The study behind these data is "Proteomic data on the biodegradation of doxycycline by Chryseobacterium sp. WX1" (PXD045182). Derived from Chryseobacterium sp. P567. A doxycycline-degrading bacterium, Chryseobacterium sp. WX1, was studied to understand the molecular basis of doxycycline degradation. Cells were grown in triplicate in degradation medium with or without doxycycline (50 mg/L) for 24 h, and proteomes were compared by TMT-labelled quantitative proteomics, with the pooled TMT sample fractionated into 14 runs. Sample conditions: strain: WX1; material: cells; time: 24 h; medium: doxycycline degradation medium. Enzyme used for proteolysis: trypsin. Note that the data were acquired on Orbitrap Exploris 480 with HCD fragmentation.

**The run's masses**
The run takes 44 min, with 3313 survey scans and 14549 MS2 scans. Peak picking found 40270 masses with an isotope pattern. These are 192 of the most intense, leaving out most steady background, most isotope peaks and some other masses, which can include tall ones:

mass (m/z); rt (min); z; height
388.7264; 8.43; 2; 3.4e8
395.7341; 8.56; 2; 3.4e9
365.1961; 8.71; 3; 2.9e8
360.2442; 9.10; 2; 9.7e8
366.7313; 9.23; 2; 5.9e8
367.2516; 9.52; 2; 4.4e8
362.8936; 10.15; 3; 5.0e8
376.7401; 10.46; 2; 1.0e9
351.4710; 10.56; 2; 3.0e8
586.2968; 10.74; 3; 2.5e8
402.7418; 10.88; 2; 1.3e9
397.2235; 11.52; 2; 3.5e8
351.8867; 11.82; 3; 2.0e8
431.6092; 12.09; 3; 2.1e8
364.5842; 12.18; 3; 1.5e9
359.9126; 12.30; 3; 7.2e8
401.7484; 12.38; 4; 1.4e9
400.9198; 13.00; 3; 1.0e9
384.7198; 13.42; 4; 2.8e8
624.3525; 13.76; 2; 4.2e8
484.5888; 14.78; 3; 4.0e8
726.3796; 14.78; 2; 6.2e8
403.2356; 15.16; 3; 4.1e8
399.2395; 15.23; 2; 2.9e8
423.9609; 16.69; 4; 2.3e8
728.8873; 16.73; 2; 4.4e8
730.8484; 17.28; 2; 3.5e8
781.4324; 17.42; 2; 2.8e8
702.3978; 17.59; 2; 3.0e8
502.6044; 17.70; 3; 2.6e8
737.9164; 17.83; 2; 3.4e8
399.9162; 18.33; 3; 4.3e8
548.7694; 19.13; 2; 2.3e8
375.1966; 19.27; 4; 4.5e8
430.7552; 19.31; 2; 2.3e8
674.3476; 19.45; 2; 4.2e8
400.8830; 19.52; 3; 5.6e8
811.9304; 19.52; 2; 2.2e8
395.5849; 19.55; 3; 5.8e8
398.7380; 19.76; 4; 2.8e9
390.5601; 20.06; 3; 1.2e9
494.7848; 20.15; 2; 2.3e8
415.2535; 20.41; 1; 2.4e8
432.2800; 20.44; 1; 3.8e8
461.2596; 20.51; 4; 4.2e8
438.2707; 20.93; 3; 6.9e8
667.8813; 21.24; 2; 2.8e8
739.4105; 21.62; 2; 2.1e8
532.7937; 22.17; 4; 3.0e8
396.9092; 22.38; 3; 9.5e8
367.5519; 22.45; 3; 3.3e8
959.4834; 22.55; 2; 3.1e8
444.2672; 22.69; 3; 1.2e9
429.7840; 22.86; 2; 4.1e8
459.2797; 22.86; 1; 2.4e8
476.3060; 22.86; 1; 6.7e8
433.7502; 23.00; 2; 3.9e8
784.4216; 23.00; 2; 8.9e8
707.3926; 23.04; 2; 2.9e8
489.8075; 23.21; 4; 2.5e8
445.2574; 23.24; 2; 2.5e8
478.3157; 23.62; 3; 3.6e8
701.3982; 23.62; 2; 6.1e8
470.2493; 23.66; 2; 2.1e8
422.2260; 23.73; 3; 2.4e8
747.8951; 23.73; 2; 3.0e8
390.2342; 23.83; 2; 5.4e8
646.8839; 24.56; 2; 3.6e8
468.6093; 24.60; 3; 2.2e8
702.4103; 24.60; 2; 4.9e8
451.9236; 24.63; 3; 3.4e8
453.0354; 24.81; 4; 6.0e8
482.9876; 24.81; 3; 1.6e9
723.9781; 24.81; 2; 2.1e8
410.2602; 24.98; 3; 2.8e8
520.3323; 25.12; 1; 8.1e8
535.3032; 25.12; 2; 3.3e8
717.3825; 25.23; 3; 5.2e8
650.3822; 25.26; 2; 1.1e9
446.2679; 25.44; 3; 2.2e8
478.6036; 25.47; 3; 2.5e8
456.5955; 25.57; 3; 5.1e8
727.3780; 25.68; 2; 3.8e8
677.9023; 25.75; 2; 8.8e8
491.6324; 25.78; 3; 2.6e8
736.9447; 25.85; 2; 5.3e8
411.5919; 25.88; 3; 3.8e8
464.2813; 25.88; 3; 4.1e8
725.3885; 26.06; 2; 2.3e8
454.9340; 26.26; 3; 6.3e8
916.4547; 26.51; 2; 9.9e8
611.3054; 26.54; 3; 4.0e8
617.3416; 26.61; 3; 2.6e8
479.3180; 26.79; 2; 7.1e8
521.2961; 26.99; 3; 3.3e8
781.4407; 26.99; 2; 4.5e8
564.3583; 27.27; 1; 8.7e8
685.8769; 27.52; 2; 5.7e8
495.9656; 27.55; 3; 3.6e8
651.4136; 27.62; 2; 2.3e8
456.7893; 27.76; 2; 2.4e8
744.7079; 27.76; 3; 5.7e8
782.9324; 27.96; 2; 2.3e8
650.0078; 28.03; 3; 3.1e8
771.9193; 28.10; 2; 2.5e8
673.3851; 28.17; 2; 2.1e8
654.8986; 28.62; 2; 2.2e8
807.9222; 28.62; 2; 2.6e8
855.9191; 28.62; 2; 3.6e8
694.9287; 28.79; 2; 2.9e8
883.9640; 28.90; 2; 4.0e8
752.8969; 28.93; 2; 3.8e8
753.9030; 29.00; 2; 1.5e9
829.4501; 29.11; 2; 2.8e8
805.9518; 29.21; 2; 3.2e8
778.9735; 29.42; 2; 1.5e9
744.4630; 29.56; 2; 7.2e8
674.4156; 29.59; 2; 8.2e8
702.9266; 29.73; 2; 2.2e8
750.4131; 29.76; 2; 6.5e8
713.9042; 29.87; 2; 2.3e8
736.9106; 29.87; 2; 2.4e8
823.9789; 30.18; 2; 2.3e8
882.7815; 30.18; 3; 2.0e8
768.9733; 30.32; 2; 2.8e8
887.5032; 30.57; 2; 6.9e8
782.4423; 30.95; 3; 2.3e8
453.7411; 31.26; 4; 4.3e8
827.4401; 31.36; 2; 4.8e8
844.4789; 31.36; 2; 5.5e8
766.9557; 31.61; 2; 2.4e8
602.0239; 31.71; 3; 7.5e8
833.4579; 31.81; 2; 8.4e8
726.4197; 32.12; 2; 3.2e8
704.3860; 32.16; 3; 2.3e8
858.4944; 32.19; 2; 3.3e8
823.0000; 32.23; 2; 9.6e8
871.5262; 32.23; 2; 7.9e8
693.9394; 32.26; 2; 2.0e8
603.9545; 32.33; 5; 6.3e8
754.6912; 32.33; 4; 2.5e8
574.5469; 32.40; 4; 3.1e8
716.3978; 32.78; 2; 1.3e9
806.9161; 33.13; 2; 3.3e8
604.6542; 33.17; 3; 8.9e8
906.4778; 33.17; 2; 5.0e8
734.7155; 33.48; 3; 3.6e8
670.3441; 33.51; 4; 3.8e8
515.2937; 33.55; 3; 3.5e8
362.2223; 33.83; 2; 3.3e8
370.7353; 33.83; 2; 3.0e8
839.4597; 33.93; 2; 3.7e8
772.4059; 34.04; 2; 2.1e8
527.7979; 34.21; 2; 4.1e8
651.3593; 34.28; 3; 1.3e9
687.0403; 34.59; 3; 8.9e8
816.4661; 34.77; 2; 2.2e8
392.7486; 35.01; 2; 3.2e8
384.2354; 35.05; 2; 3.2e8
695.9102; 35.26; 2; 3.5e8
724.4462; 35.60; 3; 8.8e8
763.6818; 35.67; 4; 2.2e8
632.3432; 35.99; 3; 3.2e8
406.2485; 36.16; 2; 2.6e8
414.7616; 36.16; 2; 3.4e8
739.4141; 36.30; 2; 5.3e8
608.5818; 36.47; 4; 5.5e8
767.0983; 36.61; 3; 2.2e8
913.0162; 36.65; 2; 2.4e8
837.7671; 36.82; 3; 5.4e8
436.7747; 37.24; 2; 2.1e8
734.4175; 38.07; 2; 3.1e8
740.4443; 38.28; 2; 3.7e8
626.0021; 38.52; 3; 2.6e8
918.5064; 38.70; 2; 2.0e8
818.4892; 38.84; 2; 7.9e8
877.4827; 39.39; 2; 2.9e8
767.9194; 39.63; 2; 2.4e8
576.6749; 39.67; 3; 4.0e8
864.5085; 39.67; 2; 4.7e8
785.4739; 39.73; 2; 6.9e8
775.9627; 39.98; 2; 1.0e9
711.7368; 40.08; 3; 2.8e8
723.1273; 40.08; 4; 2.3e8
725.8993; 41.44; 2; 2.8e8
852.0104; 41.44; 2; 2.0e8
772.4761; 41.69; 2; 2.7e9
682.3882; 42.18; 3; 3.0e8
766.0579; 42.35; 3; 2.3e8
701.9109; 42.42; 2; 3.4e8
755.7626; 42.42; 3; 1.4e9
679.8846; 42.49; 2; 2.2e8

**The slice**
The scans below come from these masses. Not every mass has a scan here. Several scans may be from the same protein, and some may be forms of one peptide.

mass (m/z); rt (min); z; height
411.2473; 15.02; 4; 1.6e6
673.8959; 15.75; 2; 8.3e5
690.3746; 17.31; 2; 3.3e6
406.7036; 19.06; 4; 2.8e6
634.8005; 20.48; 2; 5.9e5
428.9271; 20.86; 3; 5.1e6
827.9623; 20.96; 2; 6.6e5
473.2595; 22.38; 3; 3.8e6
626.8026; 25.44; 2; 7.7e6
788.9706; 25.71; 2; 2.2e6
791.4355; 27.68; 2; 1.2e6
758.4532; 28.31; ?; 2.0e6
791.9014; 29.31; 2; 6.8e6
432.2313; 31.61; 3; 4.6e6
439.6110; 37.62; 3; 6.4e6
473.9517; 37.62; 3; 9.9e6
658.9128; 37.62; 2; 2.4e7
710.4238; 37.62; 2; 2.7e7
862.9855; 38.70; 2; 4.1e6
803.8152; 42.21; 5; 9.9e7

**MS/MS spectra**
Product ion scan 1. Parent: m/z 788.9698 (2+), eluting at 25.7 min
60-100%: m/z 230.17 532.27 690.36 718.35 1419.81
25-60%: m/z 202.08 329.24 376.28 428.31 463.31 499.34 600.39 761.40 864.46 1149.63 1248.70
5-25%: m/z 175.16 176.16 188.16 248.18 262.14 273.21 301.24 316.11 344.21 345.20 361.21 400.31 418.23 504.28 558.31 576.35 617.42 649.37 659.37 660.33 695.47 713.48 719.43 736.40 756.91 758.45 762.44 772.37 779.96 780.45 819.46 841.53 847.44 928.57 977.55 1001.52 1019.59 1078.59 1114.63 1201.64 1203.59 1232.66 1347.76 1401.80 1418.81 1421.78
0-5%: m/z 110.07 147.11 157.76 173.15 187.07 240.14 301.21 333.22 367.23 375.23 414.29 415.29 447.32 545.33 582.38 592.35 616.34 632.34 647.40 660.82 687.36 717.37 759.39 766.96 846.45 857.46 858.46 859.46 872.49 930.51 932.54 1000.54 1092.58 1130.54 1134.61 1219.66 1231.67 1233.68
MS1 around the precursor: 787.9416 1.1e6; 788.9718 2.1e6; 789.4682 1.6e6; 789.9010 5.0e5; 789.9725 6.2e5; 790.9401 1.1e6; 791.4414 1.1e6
Best candidate: (+229.16)-VVATLQSGQ(+0.98)SK(+229.16) (confidence 99%)
Source protein: DUF4295 domain-containing protein (EU348_05880, A0A411DK50, Chryseobacterium indologenes)
Fragment annotation: 230.17 -> intact tag, 329.24 -> b1, 376.28 -> y1, 428.31 -> b2, 1248.70 -> y10, 499.34 -> b3, 600.39 -> b4, 1149.63 -> y9, 463.31 -> y2, 864.46 -> y6, 736.40 -> y5, 301.24 -> a1, 1078.59 -> y8, 977.55 -> y7, 713.48 -> b5, 841.53 -> b6, 649.37 -> y4, 779.96 -> precursor-H2O++, 780.45 -> precursor-NH3++, 1114.63 -> b9, 695.47 -> b5-H2O, 847.44 -> y6-NH3, 400.31 -> a2, 928.57 -> b7, 582.38 -> b4-H2O, 616.34 -> y10-NH3++, 592.35 -> y3, 632.34 -> y4-NH3, 846.45 -> y6-H2O, 1231.67 -> y10-NH3

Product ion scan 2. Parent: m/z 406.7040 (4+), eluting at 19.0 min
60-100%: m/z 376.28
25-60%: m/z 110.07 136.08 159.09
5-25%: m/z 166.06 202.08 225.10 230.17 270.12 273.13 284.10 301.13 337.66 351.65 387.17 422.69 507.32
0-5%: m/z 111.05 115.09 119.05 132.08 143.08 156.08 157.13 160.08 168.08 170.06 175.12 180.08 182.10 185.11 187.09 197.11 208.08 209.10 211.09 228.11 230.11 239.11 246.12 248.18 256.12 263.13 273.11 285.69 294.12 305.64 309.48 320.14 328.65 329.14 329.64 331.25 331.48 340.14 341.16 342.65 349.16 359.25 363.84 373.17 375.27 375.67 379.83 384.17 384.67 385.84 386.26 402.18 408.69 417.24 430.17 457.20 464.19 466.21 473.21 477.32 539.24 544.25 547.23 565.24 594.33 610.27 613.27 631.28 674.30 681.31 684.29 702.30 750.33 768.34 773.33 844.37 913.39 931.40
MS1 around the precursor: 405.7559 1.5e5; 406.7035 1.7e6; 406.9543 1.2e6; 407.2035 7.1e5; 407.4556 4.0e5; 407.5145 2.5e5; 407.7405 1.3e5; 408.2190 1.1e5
Best candidate: YHYTHAASWMK(+229.16) (confidence 99%)
Source protein: Phenylacetate-CoA oxygenase subunit PaaI (paaI, A0A411DSI0, Chryseobacterium indologenes)
Fragment annotation: 376.28 -> y1, 159.09 -> immonium W, 110.07 -> immonium H, 136.08 -> immonium Y, 301.13 -> b2, 230.17 -> intact tag, 351.65 -> b5++, 507.32 -> y2, 387.17 -> b6++, 273.13 -> a2, 422.69 -> b7++, 457.20 -> b8-H2O++, 402.18 -> internal HYT, 702.30 -> b5, 464.19 -> b3, 473.21 -> internal YTHA, 913.39 -> b8-H2O, 773.33 -> b6, 359.25 -> y1-NH3, 466.21 -> b8++, 209.10 -> internal HA, 239.11 -> internal TH, 565.24 -> b4, 844.37 -> b7, 539.24 -> internal HYTH, 684.29 -> b5-H2O, 931.40 -> b8, 143.08 -> internal AA, 547.23 -> b4-H2O, 384.17 -> internal HYT-H2O, 115.09 -> internal AA-CO, 230.11 -> internal AAS, 674.30 -> a5, 342.65 -> b5-H2O++

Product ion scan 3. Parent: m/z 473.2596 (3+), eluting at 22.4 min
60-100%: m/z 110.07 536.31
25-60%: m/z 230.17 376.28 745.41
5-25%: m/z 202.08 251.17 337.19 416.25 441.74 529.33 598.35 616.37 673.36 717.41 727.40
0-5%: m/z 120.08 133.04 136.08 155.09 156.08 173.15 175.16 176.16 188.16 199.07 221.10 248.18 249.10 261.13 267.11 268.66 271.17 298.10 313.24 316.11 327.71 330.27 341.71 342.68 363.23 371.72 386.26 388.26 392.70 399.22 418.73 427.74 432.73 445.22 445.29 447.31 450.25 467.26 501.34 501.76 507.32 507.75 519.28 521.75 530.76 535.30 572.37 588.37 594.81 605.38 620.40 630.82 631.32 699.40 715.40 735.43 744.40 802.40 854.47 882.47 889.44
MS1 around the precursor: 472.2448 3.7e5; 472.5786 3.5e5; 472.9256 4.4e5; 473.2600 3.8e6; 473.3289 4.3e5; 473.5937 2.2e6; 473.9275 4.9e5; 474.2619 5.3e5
Best candidate: (+229.16)-WISEHC(+57.02)K(+229.16) (confidence 99%)
Source protein: Bifunctional NAD(P)H-hydrate repair enzyme (nnrE, A0A411DLW5, Chryseobacterium indologenes)
Fragment annotation: 110.07 -> immonium H, 536.31 -> y2, 745.41 -> b4, 230.17 -> intact tag, 376.28 -> y1, 616.37 -> b3, 337.19 -> y3++, 416.25 -> b1, 529.33 -> b2, 717.41 -> a4, 673.36 -> y3, 598.35 -> b3-H2O, 727.40 -> b4-H2O, 441.74 -> b5++, 889.44 -> y5, 133.04 -> immonium C(cam), 388.26 -> a1, 467.26 -> precursor-H2O+++, 882.47 -> b5, 501.34 -> a2, 445.22 -> y5++, 298.10 -> internal HC(+57.02), 249.10 -> internal EH-H2O, 267.11 -> internal EH, 501.76 -> y6++, 392.70 -> y4-H2O++, 802.40 -> y4, 519.28 -> y2-NH3, 432.73 -> b5-H2O++, 854.47 -> a5, 588.37 -> a3, 521.75 -> b6++, 268.66 -> y2++

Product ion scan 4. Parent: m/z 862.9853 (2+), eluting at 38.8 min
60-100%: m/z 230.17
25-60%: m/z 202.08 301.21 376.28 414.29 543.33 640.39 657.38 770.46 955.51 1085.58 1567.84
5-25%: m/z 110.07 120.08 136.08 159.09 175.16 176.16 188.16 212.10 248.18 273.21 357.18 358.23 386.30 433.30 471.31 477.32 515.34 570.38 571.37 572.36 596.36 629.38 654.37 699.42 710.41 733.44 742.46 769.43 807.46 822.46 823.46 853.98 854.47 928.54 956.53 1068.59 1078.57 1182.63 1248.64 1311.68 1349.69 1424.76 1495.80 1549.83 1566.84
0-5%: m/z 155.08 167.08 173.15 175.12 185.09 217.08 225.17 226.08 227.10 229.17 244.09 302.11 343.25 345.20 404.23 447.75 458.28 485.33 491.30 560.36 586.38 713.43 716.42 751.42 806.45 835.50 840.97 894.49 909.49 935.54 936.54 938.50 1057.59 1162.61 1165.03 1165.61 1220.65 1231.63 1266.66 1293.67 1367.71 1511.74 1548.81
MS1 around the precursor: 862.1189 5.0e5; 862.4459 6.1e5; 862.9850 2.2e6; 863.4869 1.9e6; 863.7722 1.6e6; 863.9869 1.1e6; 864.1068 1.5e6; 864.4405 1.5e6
Best candidate: (+229.16)-AIENIWEYTK(+229.16) (confidence 99%)
Source protein: Phenylacetate-CoA oxygenase subunit PaaI (paaI, A0A411DSI0, Chryseobacterium indologenes)
Fragment annotation: 230.17 -> intact tag, 657.38 -> b4, 376.28 -> y1, 955.51 -> y5, 770.46 -> b5, 301.21 -> b1, 640.39 -> y3, 543.33 -> b3, 1085.58 -> b7, 414.29 -> b2, 769.43 -> y4, 477.32 -> y2, 956.53 -> b6, 136.08 -> immonium Y, 742.46 -> a5, 273.21 -> a1, 854.47 -> precursor-NH3++, 1311.68 -> y8, 159.09 -> immonium W, 1182.63 -> y7, 853.98 -> precursor-H2O++, 386.30 -> a2, 1068.59 -> y6, 1248.64 -> b8, 1424.76 -> y9, 515.34 -> a3, 1349.69 -> b9, 357.18 -> internal IEN, 629.38 -> a4, 928.54 -> a6, 244.09 -> internal EN, 1293.67 -> y8-H2O, 1165.61 -> y7-NH3, 1231.63 -> b8-NH3, 226.08 -> internal EN-H2O, 1057.59 -> a7, 1220.65 -> a8, 751.42 -> y4-H2O

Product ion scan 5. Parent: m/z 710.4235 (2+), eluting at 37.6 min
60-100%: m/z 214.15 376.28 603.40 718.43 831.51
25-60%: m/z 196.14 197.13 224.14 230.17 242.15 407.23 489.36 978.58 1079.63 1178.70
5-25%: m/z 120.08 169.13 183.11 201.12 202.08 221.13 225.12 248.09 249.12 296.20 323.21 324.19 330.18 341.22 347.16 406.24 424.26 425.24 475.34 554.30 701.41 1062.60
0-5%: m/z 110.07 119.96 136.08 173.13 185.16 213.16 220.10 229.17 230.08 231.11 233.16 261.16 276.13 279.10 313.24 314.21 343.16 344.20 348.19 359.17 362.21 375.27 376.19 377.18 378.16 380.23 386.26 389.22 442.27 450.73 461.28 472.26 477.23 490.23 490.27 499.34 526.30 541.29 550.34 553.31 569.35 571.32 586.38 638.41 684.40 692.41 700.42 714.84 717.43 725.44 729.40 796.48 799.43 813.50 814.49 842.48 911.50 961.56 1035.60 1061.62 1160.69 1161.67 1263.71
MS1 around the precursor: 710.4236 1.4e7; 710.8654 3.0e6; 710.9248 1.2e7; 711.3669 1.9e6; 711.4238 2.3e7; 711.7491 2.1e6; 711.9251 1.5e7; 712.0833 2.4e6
Best candidate: QIVTFLDNIK(+229.16) (confidence 99%)
Source protein: Type VI secretion system contractile sheath protein TssC (EU348_16560, A0A411DQQ7, Chryseobacterium indologenes)
Fragment annotation: 214.15 -> a2, 376.28 -> y1, 718.43 -> y4, 603.40 -> y3, 831.51 -> y5, 1079.63 -> y7, 242.15 -> b2, 978.58 -> y6, 1178.70 -> y8, 230.17 -> intact tag, 224.14 -> b2-H2O, 489.36 -> y2, 120.08 -> immonium F, 323.21 -> b3-H2O, 425.24 -> b4-NH3, 341.22 -> b3, 221.13 -> internal TF-CO, 324.19 -> b3-NH3, 201.12 -> internal VT, 183.11 -> internal VT-H2O, 424.26 -> b4-H2O, 249.12 -> internal TF, 330.18 -> internal VTF-H2O, 225.12 -> b2-NH3, 296.20 -> internal IVT-H2O, 1062.60 -> y7-NH3, 173.13 -> internal VT-CO, 233.16 -> internal FL-CO, 571.32 -> b5-H2O, 343.16 -> internal LDN, 442.27 -> b4, 814.49 -> y5-NH3, 376.19 -> internal FLD, 477.23 -> internal TFLD, 1061.62 -> y7-H2O, 1161.67 -> y8-NH3, 586.38 -> y3-NH3, 261.16 -> internal FL, 344.20 -> internal TFL-H2O, 1160.69 -> y8-H2O, 961.56 -> y6-NH3, 700.42 -> y4-H2O, 813.50 -> y5-H2O, 185.16 -> internal IV-CO, 799.43 -> b7-H2O, 348.19 -> internal VTF, 230.08 -> internal DN, 362.21 -> internal TFL, 490.23 -> internal FLDN, 231.11 -> internal TF-H2O, 461.28 -> internal IVTF, 213.16 -> internal IV, 684.40 -> b6-H2O, 314.21 -> internal IVT

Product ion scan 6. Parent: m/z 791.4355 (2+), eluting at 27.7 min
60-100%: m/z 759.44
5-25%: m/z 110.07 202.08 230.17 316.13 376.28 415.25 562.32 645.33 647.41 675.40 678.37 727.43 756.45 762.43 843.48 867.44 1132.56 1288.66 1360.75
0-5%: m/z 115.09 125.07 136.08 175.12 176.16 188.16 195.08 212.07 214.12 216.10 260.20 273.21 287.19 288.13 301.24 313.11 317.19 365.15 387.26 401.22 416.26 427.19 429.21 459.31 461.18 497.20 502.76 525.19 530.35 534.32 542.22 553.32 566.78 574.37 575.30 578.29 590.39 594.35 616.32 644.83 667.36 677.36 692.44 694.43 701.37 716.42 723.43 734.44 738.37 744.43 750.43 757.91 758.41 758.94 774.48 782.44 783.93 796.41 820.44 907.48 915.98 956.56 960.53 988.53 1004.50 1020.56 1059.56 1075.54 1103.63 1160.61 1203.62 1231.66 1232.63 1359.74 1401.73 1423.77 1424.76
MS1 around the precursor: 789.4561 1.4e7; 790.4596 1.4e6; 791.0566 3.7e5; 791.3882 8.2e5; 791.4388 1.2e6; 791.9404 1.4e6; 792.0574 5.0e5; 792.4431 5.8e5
Best candidate: (+229.16)-GQFLSPESMK(+229.16) (confidence 60%); else (+229.16)-GQFLSPEAM(+15.99)K(+229.16) (confidence 25%)
Different peptides fit this precursor.
Fragment annotation (first sequence): 230.17 -> intact tag, 762.43 -> b5, 675.40 -> b4, 376.28 -> y1, 562.32 -> b3, 415.25 -> b2, 647.41 -> a4, 534.32 -> a3, 988.53 -> b7, 820.44 -> y5, 287.19 -> b1, 782.44 -> precursor-H2O++, 734.44 -> a5, 387.26 -> a2, 907.48 -> y6, 594.35 -> y3, 960.53 -> a7, 1020.56 -> y7

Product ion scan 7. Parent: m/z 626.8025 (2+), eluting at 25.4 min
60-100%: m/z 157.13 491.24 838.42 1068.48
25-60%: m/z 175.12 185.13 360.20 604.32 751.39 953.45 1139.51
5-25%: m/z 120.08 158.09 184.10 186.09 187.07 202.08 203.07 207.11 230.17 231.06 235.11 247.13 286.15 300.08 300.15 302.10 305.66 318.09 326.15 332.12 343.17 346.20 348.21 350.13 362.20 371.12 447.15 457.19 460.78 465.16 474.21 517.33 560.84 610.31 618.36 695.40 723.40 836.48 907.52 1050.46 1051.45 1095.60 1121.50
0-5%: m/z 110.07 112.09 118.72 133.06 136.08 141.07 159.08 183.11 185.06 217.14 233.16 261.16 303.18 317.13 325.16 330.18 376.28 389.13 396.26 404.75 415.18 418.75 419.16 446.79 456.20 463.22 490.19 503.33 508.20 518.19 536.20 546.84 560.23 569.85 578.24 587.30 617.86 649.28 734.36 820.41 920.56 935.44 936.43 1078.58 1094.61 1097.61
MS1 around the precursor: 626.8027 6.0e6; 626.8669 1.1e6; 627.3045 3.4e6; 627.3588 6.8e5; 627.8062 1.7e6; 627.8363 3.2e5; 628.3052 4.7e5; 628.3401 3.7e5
Best candidate: LADDSFIMGQR (confidence 99%)
Source protein: Phenylacetate-CoA oxygenase subunit PaaI (paaI, A0A411DSI0, Chryseobacterium indologenes)
Fragment annotation: 1068.48 -> y9, 157.13 -> a2, 838.42 -> y7, 491.24 -> y4, 604.32 -> y5, 1139.51 -> y10, 953.45 -> y8, 751.39 -> y6, 185.13 -> b2, 360.20 -> y3, 175.12 -> y1, 474.21 -> y4-NH3, 120.08 -> immonium F, 318.09 -> internal DDS, 300.08 -> internal DDS-H2O, 300.15 -> b3, 343.17 -> y3-NH3, 187.07 -> internal AD, 302.10 -> internal ADD, 231.06 -> internal DD, 1050.46 -> y9-H2O, 332.12 -> internal DSF-H2O, 465.16 -> internal DDSF, 1121.50 -> y10-H2O, 203.07 -> internal DS, 1051.45 -> y9-NH3, 186.09 -> internal GQ, 286.15 -> y2-NH3, 235.11 -> internal SF, 350.13 -> internal DSF, 158.09 -> y1-NH3, 207.11 -> internal SF-CO, 415.18 -> b4, 303.18 -> y2, 389.13 -> internal ADDS, 317.13 -> internal MGQ, 233.16 -> internal FI-CO, 935.44 -> y8-H2O, 820.41 -> y7-H2O, 587.30 -> y5-NH3, 185.06 -> internal DS-H2O, 261.16 -> internal FI, 159.08 -> internal AD-CO, 463.22 -> internal DSFI, 649.28 -> b6, 734.36 -> y6-NH3, 112.09 -> immonium R-NH3, 936.43 -> y8-NH3

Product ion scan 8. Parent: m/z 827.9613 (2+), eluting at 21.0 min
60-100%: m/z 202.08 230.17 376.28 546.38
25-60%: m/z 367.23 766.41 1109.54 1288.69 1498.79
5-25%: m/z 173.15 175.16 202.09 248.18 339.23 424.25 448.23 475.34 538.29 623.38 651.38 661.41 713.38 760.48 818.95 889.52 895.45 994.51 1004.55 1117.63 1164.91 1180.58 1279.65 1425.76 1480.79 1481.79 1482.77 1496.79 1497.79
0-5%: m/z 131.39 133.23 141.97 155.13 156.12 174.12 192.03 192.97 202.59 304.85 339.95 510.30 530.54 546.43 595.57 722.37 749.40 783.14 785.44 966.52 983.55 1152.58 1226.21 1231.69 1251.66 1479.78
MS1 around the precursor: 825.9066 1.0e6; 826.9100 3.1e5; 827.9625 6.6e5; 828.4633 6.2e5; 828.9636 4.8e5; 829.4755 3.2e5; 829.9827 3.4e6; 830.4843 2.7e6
Best candidate: (+229.16)-HGNIN(+0.98)EVDAVK(+229.16) (confidence 99%)
Source protein: Type VI secretion system contractile sheath protein TssC (EU348_16560, A0A411DQQ7, Chryseobacterium indologenes)
Fragment annotation: 230.17 -> intact tag, 376.28 -> y1, 546.38 -> y3, 1109.54 -> b8, 766.41 -> b5, 1288.69 -> y10, 367.23 -> b1, 889.52 -> y6, 1279.65 -> b10, 818.95 -> precursor-H2O++, 661.41 -> y4, 1004.55 -> y7, 538.29 -> b3, 1180.58 -> b9, 895.45 -> b6, 475.34 -> y2, 994.51 -> b7, 760.48 -> y5, 651.38 -> b4, 623.38 -> a4, 339.23 -> a1, 424.25 -> b2, 1117.63 -> y8, 448.23 -> b6++, 1231.69 -> y9, 966.52 -> a7, 1251.66 -> a10, 510.30 -> a3, 1152.58 -> a9

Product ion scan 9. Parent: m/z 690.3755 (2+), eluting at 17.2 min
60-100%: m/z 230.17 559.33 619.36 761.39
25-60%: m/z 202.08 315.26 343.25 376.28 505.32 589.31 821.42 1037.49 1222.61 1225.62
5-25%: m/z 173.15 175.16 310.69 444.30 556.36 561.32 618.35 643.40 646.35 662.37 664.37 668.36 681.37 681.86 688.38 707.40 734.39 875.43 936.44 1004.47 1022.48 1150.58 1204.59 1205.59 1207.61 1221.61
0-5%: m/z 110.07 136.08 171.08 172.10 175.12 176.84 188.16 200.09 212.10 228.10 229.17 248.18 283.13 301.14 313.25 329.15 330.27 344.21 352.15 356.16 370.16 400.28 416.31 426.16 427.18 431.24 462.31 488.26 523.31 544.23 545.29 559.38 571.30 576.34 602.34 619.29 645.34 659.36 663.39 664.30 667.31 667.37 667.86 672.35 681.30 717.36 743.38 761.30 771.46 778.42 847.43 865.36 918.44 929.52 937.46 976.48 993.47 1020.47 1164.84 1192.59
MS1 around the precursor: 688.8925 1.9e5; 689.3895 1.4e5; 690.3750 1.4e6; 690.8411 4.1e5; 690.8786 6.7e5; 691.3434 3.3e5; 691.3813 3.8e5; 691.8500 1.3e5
Best candidate: (+229.16)-ITDSDNQ(+0.98)K(+229.16) (confidence 99%)
Source protein: 3-deoxy-8-phosphooctulonate synthase (EU348_11265, A0A411DMZ0, Chryseobacterium indologenes) (or a close relative)
Fragment annotation: 230.17 -> intact tag, 619.36 -> y3, 559.33 -> b3, 761.39 -> b5, 821.42 -> y5, 343.25 -> b1, 1037.49 -> y7, 376.28 -> y1, 315.26 -> a1, 505.32 -> y2, 681.37 -> precursor-H2O++, 875.43 -> b6, 734.39 -> y4, 1004.47 -> b7, 646.35 -> b4, 936.44 -> y6, 444.30 -> b2, 681.86 -> precursor-NH3++, 976.48 -> a7, 717.36 -> y4-NH3, 602.34 -> y3-NH3, 416.31 -> a2, 743.38 -> b5-H2O, 918.44 -> y6-H2O, 1020.47 -> y7-NH3, 847.43 -> a6

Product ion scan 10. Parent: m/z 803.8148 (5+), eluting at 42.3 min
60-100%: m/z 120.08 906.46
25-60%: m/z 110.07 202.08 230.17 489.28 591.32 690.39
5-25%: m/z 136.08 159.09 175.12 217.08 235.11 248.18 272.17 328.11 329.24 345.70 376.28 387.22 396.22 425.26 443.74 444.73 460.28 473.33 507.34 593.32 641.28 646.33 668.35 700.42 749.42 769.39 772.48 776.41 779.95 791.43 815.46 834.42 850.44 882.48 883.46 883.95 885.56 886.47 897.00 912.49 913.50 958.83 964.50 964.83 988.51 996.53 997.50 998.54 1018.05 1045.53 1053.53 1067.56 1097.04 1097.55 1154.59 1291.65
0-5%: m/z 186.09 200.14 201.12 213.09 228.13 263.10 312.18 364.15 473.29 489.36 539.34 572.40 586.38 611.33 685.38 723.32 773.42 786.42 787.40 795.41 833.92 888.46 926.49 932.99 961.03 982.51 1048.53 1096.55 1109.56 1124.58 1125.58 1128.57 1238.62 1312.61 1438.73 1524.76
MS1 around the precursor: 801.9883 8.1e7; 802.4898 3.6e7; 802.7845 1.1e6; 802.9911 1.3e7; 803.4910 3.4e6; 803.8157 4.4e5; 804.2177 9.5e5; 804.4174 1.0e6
Best candidate: (+229.16)-VMMVTDFANLDK(+229.16)PDDVVDLFHSANLTGGELHR (confidence 99%)
Source protein: Type VI secretion system contractile sheath protein TssC (EU348_16560, A0A411DQQ7, Chryseobacterium indologenes)
Fragment annotation: 120.08 -> immonium F, 906.46 -> b6, 591.32 -> b3, 690.39 -> b4, 110.07 -> immonium H, 230.17 -> intact tag, 1154.59 -> y11, 668.35 -> y6, 175.12 -> y1, 769.39 -> y7, 964.83 -> y24+++ 13C, 460.28 -> b2, 1291.65 -> y12, 1067.56 -> y10, 646.33 -> y12++, 776.41 -> y14++, 217.08 -> internal TD, 996.53 -> y9, 791.43 -> b5, 964.50 -> y24+++, 1053.53 -> b7, 883.46 -> y16++, 425.26 -> y3, 235.11 -> internal DF-CO, 593.32 -> y5-H2O, 329.24 -> b1, 912.49 -> b12++, 882.48 -> y8, 850.44 -> y21+++, 700.42 -> internal NLDK(+229.16), 834.42 -> y15++ 13C, 328.11 -> internal PDD, 641.28 -> internal PDDVVD, 186.09 -> internal AN, 1125.58 -> b16++, 685.38 -> internal DK(+229.16)PD, 473.29 -> internal DK(+229.16), 228.13 -> internal NL, 1438.73 -> y13, 1096.55 -> y20++, 961.03 -> b13++, 200.14 -> internal NL-CO, 586.38 -> internal LDK(+229.16), 926.49 -> y23+++, 888.46 -> b6-H2O, 833.92 -> y15++, 1124.58 -> b8, 932.99 -> y17++, 263.10 -> internal DF, 312.18 -> y2, 213.09 -> internal PD, 201.12 -> internal VT, 611.33 -> y5, 1238.62 -> b9, 364.15 -> internal TDF, 773.42 -> b5-H2O

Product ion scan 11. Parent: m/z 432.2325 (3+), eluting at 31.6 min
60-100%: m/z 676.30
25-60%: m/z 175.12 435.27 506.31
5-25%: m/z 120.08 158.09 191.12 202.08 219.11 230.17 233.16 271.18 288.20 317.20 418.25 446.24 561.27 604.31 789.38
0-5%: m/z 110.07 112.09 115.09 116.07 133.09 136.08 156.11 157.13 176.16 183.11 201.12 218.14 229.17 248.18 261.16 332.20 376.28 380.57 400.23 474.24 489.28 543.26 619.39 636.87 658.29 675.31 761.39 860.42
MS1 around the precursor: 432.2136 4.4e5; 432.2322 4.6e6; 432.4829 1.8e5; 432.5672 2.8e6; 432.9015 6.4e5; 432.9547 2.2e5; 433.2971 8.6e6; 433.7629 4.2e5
Best candidate: (+229.16)-SEDDIAFLR (confidence 50%); else (+229.16)-SEDDLAFLR (confidence 50%)
Mass alone cannot separate the I and L versions.
Source protein: Phenylacetate-CoA oxygenase subunit PaaI (paaI, A0A411DSI0, Chryseobacterium indologenes)
Fragment annotation (first sequence): 676.30 -> b4, 506.31 -> y4, 435.27 -> y3, 175.12 -> y1, 561.27 -> b3, 120.08 -> immonium F, 288.20 -> y2, 271.18 -> y2-NH3, 230.17 -> intact tag, 191.12 -> internal AF-CO, 446.24 -> b2, 219.11 -> internal AF, 158.09 -> y1-NH3, 233.16 -> internal FL-CO, 317.20 -> b1, 418.25 -> a2, 789.38 -> b5, 658.29 -> b4-H2O, 489.28 -> y4-NH3, 619.39 -> y5, 261.16 -> internal FL, 543.26 -> b3-H2O, 332.20 -> internal IAF, 112.09 -> immonium R-NH3, 860.42 -> b6, 218.14 -> y3++, 761.39 -> a5

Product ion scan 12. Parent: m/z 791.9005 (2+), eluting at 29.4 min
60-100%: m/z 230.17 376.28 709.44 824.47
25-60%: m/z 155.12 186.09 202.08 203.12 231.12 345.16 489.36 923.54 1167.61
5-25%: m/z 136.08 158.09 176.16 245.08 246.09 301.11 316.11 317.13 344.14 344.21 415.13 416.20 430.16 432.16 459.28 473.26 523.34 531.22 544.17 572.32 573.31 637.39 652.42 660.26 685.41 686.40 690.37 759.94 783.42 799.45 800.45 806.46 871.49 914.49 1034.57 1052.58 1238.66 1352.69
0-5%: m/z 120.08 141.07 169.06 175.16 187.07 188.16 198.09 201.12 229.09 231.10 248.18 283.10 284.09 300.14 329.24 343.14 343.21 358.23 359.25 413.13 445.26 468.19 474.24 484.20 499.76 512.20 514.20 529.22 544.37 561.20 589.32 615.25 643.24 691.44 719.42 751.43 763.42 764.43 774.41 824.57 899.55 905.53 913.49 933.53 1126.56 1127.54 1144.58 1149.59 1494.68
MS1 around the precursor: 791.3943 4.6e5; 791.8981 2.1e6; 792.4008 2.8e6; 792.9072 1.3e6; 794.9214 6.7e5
Best candidate: VMNADEVDGYLK(+229.16) (confidence 99%)
Source protein: DUF4295 domain-containing protein (EU348_05880, A0A411DK50, Chryseobacterium indologenes)
Fragment annotation: 824.47 -> y5, 709.44 -> y4, 376.28 -> y1, 230.17 -> intact tag, 489.36 -> y2, 923.54 -> y6, 203.12 -> a2, 186.09 -> internal NA, 1167.61 -> y8, 231.12 -> b2, 345.16 -> b3, 1052.58 -> y7, 652.42 -> y3, 246.09 -> internal MN, 245.08 -> internal DE, 301.11 -> internal NAD, 136.08 -> immonium Y, 430.16 -> internal NADE, 158.09 -> internal NA-CO, 1238.66 -> y9, 1034.57 -> y7-H2O, 432.16 -> internal MNAD, 344.14 -> internal DEV, 317.13 -> internal MNA, 316.11 -> internal ADE, 1352.69 -> y10, 660.26 -> b6, 416.20 -> b4, 806.46 -> y5-H2O, 531.22 -> b5, 643.24 -> b6-NH3, 187.07 -> internal AD, 905.53 -> y6-H2O, 514.20 -> b5-NH3, 691.44 -> y4-H2O, 1149.59 -> y8-H2O, 359.25 -> y1-NH3

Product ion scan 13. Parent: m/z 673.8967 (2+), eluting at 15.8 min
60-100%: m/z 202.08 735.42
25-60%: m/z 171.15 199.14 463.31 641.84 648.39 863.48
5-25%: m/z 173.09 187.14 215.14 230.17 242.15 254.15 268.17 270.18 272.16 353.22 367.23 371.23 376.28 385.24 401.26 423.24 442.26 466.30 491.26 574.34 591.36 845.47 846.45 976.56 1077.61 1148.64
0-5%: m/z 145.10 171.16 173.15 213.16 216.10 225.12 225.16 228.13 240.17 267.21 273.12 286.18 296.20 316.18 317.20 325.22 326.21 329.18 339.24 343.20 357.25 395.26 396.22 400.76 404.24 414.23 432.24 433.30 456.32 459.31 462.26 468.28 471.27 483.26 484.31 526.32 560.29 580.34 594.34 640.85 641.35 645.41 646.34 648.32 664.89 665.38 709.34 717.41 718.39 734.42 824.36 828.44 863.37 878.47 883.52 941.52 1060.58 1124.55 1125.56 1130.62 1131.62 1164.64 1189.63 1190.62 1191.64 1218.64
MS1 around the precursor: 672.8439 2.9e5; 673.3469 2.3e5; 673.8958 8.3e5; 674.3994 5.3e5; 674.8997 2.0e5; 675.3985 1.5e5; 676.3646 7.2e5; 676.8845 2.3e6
Best candidate: VVATLQSGQSK(+229.16) (confidence 99%)
Source protein: DUF4295 domain-containing protein (EU348_05880, A0A411DK50, Chryseobacterium indologenes)
Fragment annotation: 735.42 -> y5, 863.48 -> y6, 648.39 -> y4, 199.14 -> b2, 463.31 -> y2, 171.15 -> a2, 230.17 -> intact tag, 846.45 -> y6-NH3, 376.28 -> y1, 976.56 -> y7, 353.22 -> b4-H2O, 270.18 -> b3, 591.36 -> y3, 1148.64 -> y9, 371.23 -> b4, 268.17 -> internal ATL-H2O, 242.15 -> internal LQ, 1077.61 -> y8, 845.47 -> y6-H2O, 187.14 -> internal TL-CO, 254.15 -> internal VAT-H2O, 423.24 -> y6-H2O++, 215.14 -> internal TL, 574.34 -> y3-NH3, 272.16 -> internal VAT, 173.09 -> internal AT, 385.24 -> internal VATL, 466.30 -> b5-H2O, 145.10 -> internal AT-CO, 717.41 -> y5-H2O, 484.31 -> b5, 414.23 -> internal ATLQ, 343.20 -> internal TLQ, 1060.58 -> y8-NH3, 718.39 -> y5-NH3, 286.18 -> internal ATL, 1131.62 -> y9-NH3, 665.38 -> precursor-NH3++, 273.12 -> internal QSG, 329.18 -> internal LQS, 664.89 -> precursor-H2O++, 456.32 -> a5, 216.10 -> internal QS, 432.24 -> y6++

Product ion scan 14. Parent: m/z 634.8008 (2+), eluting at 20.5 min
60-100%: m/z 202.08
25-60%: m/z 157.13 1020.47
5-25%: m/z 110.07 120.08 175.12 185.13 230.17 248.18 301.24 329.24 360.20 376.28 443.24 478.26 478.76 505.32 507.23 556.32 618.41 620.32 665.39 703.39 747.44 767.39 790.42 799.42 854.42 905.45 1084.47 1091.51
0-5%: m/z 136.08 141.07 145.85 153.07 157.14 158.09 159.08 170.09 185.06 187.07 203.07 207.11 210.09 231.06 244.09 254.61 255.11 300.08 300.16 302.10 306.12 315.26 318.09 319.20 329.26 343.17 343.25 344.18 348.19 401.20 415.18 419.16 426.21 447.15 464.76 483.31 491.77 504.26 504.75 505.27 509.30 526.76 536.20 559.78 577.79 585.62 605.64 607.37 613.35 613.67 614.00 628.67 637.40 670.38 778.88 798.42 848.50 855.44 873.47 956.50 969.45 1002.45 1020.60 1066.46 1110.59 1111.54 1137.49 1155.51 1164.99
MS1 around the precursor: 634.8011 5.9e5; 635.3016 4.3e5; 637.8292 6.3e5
Compared with scan 7, the neutral mass is about 16.00 Da heavier. Shared peaks include that scan's b2, b3, b4, y1 and y3. Moved by the same mass: that scan's y4 to 507.23, y5 to 620.32, y6 to 767.39, y7 to 854.42, y8 to 969.45.
Best candidate: LADDSFIM(+15.99)GQR (confidence 99%)
Source protein: Phenylacetate-CoA oxygenase subunit PaaI (paaI, A0A411DSI0, Chryseobacterium indologenes)
Fragment annotation: 1020.47 -> y9-CH4SO, 157.13 -> a2, 790.42 -> y7-CH4SO, 1091.51 -> y10-CH4SO, 185.13 -> b2, 556.32 -> y5-CH4SO, 620.32 -> y5, 905.45 -> y8-CH4SO, 854.42 -> y7, 507.23 -> y4, 703.39 -> y6-CH4SO, 360.20 -> y3, 175.12 -> y1, 443.24 -> y4-CH4SO, 1084.47 -> y9, 120.08 -> immonium F, 767.39 -> y6, 969.45 -> y8, 300.08 -> internal DDS-H2O, 302.10 -> internal ADD, 1155.51 -> y10, 300.16 -> b3, 318.09 -> internal DDS, 1137.49 -> y10-H2O, 158.09 -> y1-NH3, 1066.46 -> y9-H2O, 415.18 -> b4, 348.19 -> internal SFI, 343.17 -> y3-NH3

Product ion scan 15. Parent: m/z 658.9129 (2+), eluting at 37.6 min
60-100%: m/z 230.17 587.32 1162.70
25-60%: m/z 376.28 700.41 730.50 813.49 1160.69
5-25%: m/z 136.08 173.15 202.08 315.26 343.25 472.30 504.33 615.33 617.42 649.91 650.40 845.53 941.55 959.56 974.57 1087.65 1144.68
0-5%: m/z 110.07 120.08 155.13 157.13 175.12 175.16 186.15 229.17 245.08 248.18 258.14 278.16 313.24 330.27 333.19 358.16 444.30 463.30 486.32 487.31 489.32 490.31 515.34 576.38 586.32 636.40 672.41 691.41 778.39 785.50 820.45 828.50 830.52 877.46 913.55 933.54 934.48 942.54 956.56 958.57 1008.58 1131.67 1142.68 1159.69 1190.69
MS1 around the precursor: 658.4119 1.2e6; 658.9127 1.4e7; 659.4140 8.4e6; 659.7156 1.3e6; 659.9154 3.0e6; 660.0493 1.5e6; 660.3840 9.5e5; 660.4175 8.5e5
Best candidate: (+229.16)-LEDLLQK(+229.16) (confidence 95%)
Source protein: 3-deoxy-8-phosphooctulonate synthase (EU348_11265, A0A411DMZ0, Chryseobacterium indologenes)
Fragment annotation: 587.32 -> b3, 230.17 -> intact tag, 730.50 -> y4, 813.49 -> b5, 376.28 -> y1, 700.41 -> b4, 504.33 -> y2, 974.57 -> y6, 617.42 -> y3, 845.53 -> y5, 941.55 -> b6, 343.25 -> b1, 472.30 -> b2, 315.26 -> a1, 649.91 -> precursor-H2O++, 650.40 -> precursor-NH3++, 444.30 -> a2, 785.50 -> a5, 913.55 -> a6, 487.31 -> y2-NH3, 672.41 -> a4, 956.56 -> y6-H2O, 245.08 -> internal ED, 358.16 -> internal EDL, 486.32 -> y2-H2O, 828.50 -> y5-NH3

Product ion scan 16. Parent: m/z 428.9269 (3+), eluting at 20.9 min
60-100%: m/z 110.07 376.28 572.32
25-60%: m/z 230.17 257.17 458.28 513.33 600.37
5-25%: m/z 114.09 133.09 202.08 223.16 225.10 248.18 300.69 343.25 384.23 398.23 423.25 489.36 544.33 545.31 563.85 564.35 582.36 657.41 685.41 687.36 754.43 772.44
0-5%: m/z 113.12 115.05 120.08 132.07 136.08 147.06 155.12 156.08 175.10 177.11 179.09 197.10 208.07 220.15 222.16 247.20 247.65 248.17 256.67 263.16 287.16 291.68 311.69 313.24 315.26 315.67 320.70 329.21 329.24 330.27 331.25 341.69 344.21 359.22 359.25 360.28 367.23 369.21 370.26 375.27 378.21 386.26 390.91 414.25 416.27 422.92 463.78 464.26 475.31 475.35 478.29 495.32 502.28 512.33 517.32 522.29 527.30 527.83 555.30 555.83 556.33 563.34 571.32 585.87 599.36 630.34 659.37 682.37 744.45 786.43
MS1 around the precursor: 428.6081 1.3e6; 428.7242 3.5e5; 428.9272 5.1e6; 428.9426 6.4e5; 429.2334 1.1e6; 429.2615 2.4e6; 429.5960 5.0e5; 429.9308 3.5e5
Best candidate: (+229.16)-LDNISHK(+229.16) (confidence 98%)
Source protein: 3-deoxy-8-phosphooctulonate synthase (EU348_11265, A0A411DMZ0, Chryseobacterium indologenes)
Fragment annotation: 572.32 -> b3, 376.28 -> y1, 110.07 -> immonium H, 513.33 -> y2, 230.17 -> intact tag, 458.28 -> b2, 257.17 -> y2++, 600.37 -> y3, 685.41 -> b4, 300.69 -> y3++, 657.41 -> a4, 772.44 -> b5, 544.33 -> a3, 754.43 -> b5-H2O, 343.25 -> b1, 582.36 -> y3-H2O, 423.25 -> precursor-NH3+++, 225.10 -> internal SH, 291.68 -> y3-H2O++, 422.92 -> precursor-H2O+++, 315.26 -> a1, 197.10 -> internal SH-CO, 744.45 -> a5, 414.25 -> y5++, 555.30 -> b3-NH3, 359.25 -> y1-NH3, 495.32 -> y2-H2O

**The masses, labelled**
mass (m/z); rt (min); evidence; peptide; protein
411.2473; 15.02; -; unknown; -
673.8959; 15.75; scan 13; VVATLQSGQSK(+229.16); DUF4295 domain-containing protein (A0A411DK50)
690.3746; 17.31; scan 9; (+229.16)-ITDSDNQ(+0.98)K(+229.16); 3-deoxy-8-phosphooctulonate synthase (A0A411DMZ0) (or a close relative)
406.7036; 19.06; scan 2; YHYTHAASWMK(+229.16); paaI
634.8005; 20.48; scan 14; LADDSFIM(+15.99)GQR; paaI
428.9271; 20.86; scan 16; (+229.16)-LDNISHK(+229.16); 3-deoxy-8-phosphooctulonate synthase (A0A411DMZ0)
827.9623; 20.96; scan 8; (+229.16)-HGNIN(+0.98)EVDAVK(+229.16); Type VI secretion system contractile sheath protein TssC (A0A411DQQ7)
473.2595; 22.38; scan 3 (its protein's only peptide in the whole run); (+229.16)-WISEHC(+57.02)K(+229.16); nnrE (rests on one peptide)
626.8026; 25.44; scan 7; LADDSFIMGQR; paaI
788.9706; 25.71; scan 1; (+229.16)-VVATLQSGQ(+0.98)SK(+229.16); DUF4295 domain-containing protein (A0A411DK50)
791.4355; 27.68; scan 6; (+229.16)-GQFLSPESMK(+229.16) (uncertain); -
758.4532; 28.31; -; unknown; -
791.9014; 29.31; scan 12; VMNADEVDGYLK(+229.16); DUF4295 domain-containing protein (A0A411DK50)
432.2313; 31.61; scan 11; (+229.16)-SEDDIAFLR (I or L uncertain); paaI
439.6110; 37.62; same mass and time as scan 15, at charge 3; (+229.16)-LEDLLQK(+229.16); 3-deoxy-8-phosphooctulonate synthase (A0A411DMZ0)
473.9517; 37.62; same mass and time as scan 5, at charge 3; QIVTFLDNIK(+229.16); Type VI secretion system contractile sheath protein TssC (A0A411DQQ7)
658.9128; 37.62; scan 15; (+229.16)-LEDLLQK(+229.16); 3-deoxy-8-phosphooctulonate synthase (A0A411DMZ0)
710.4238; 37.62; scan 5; QIVTFLDNIK(+229.16); Type VI secretion system contractile sheath protein TssC (A0A411DQQ7)
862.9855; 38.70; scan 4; (+229.16)-AIENIWEYTK(+229.16); paaI
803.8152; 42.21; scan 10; (+229.16)-VMMVTDFANLDK(+229.16)PDDVVDLFHSANLTGGELHR; Type VI secretion system contractile sheath protein TssC (A0A411DQQ7)

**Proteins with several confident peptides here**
- Scans 1, 12 and 13: 2 peptides of DUF4295 domain-containing protein (EU348_05880, A0A411DK50, Chryseobacterium indologenes). These scans cover residues 5-15 and 38-49 of its 50 residues.
- Scans 2, 4, 7, 11 and 14: 4 peptides of Phenylacetate-CoA oxygenase subunit PaaI (paaI, A0A411DSI0, Chryseobacterium indologenes). These scans cover residues 11-21, 65-73, 133-143 and 159-168 of its 249 residues.
- Scans 5, 8 and 10: 3 peptides of Type VI secretion system contractile sheath protein TssC (EU348_16560, A0A411DQQ7, Chryseobacterium indologenes). These scans cover residues 210-241, 292-302 and 383-392 of its 453 residues.
- Scans 9, 15 and 16: 3 peptides of 3-deoxy-8-phosphooctulonate synthase (EU348_11265, A0A411DMZ0, Chryseobacterium indologenes). These scans cover residues 5-11, 152-159 and 254-260 of its 269 residues. 1 of the peptides could also come from a close relative.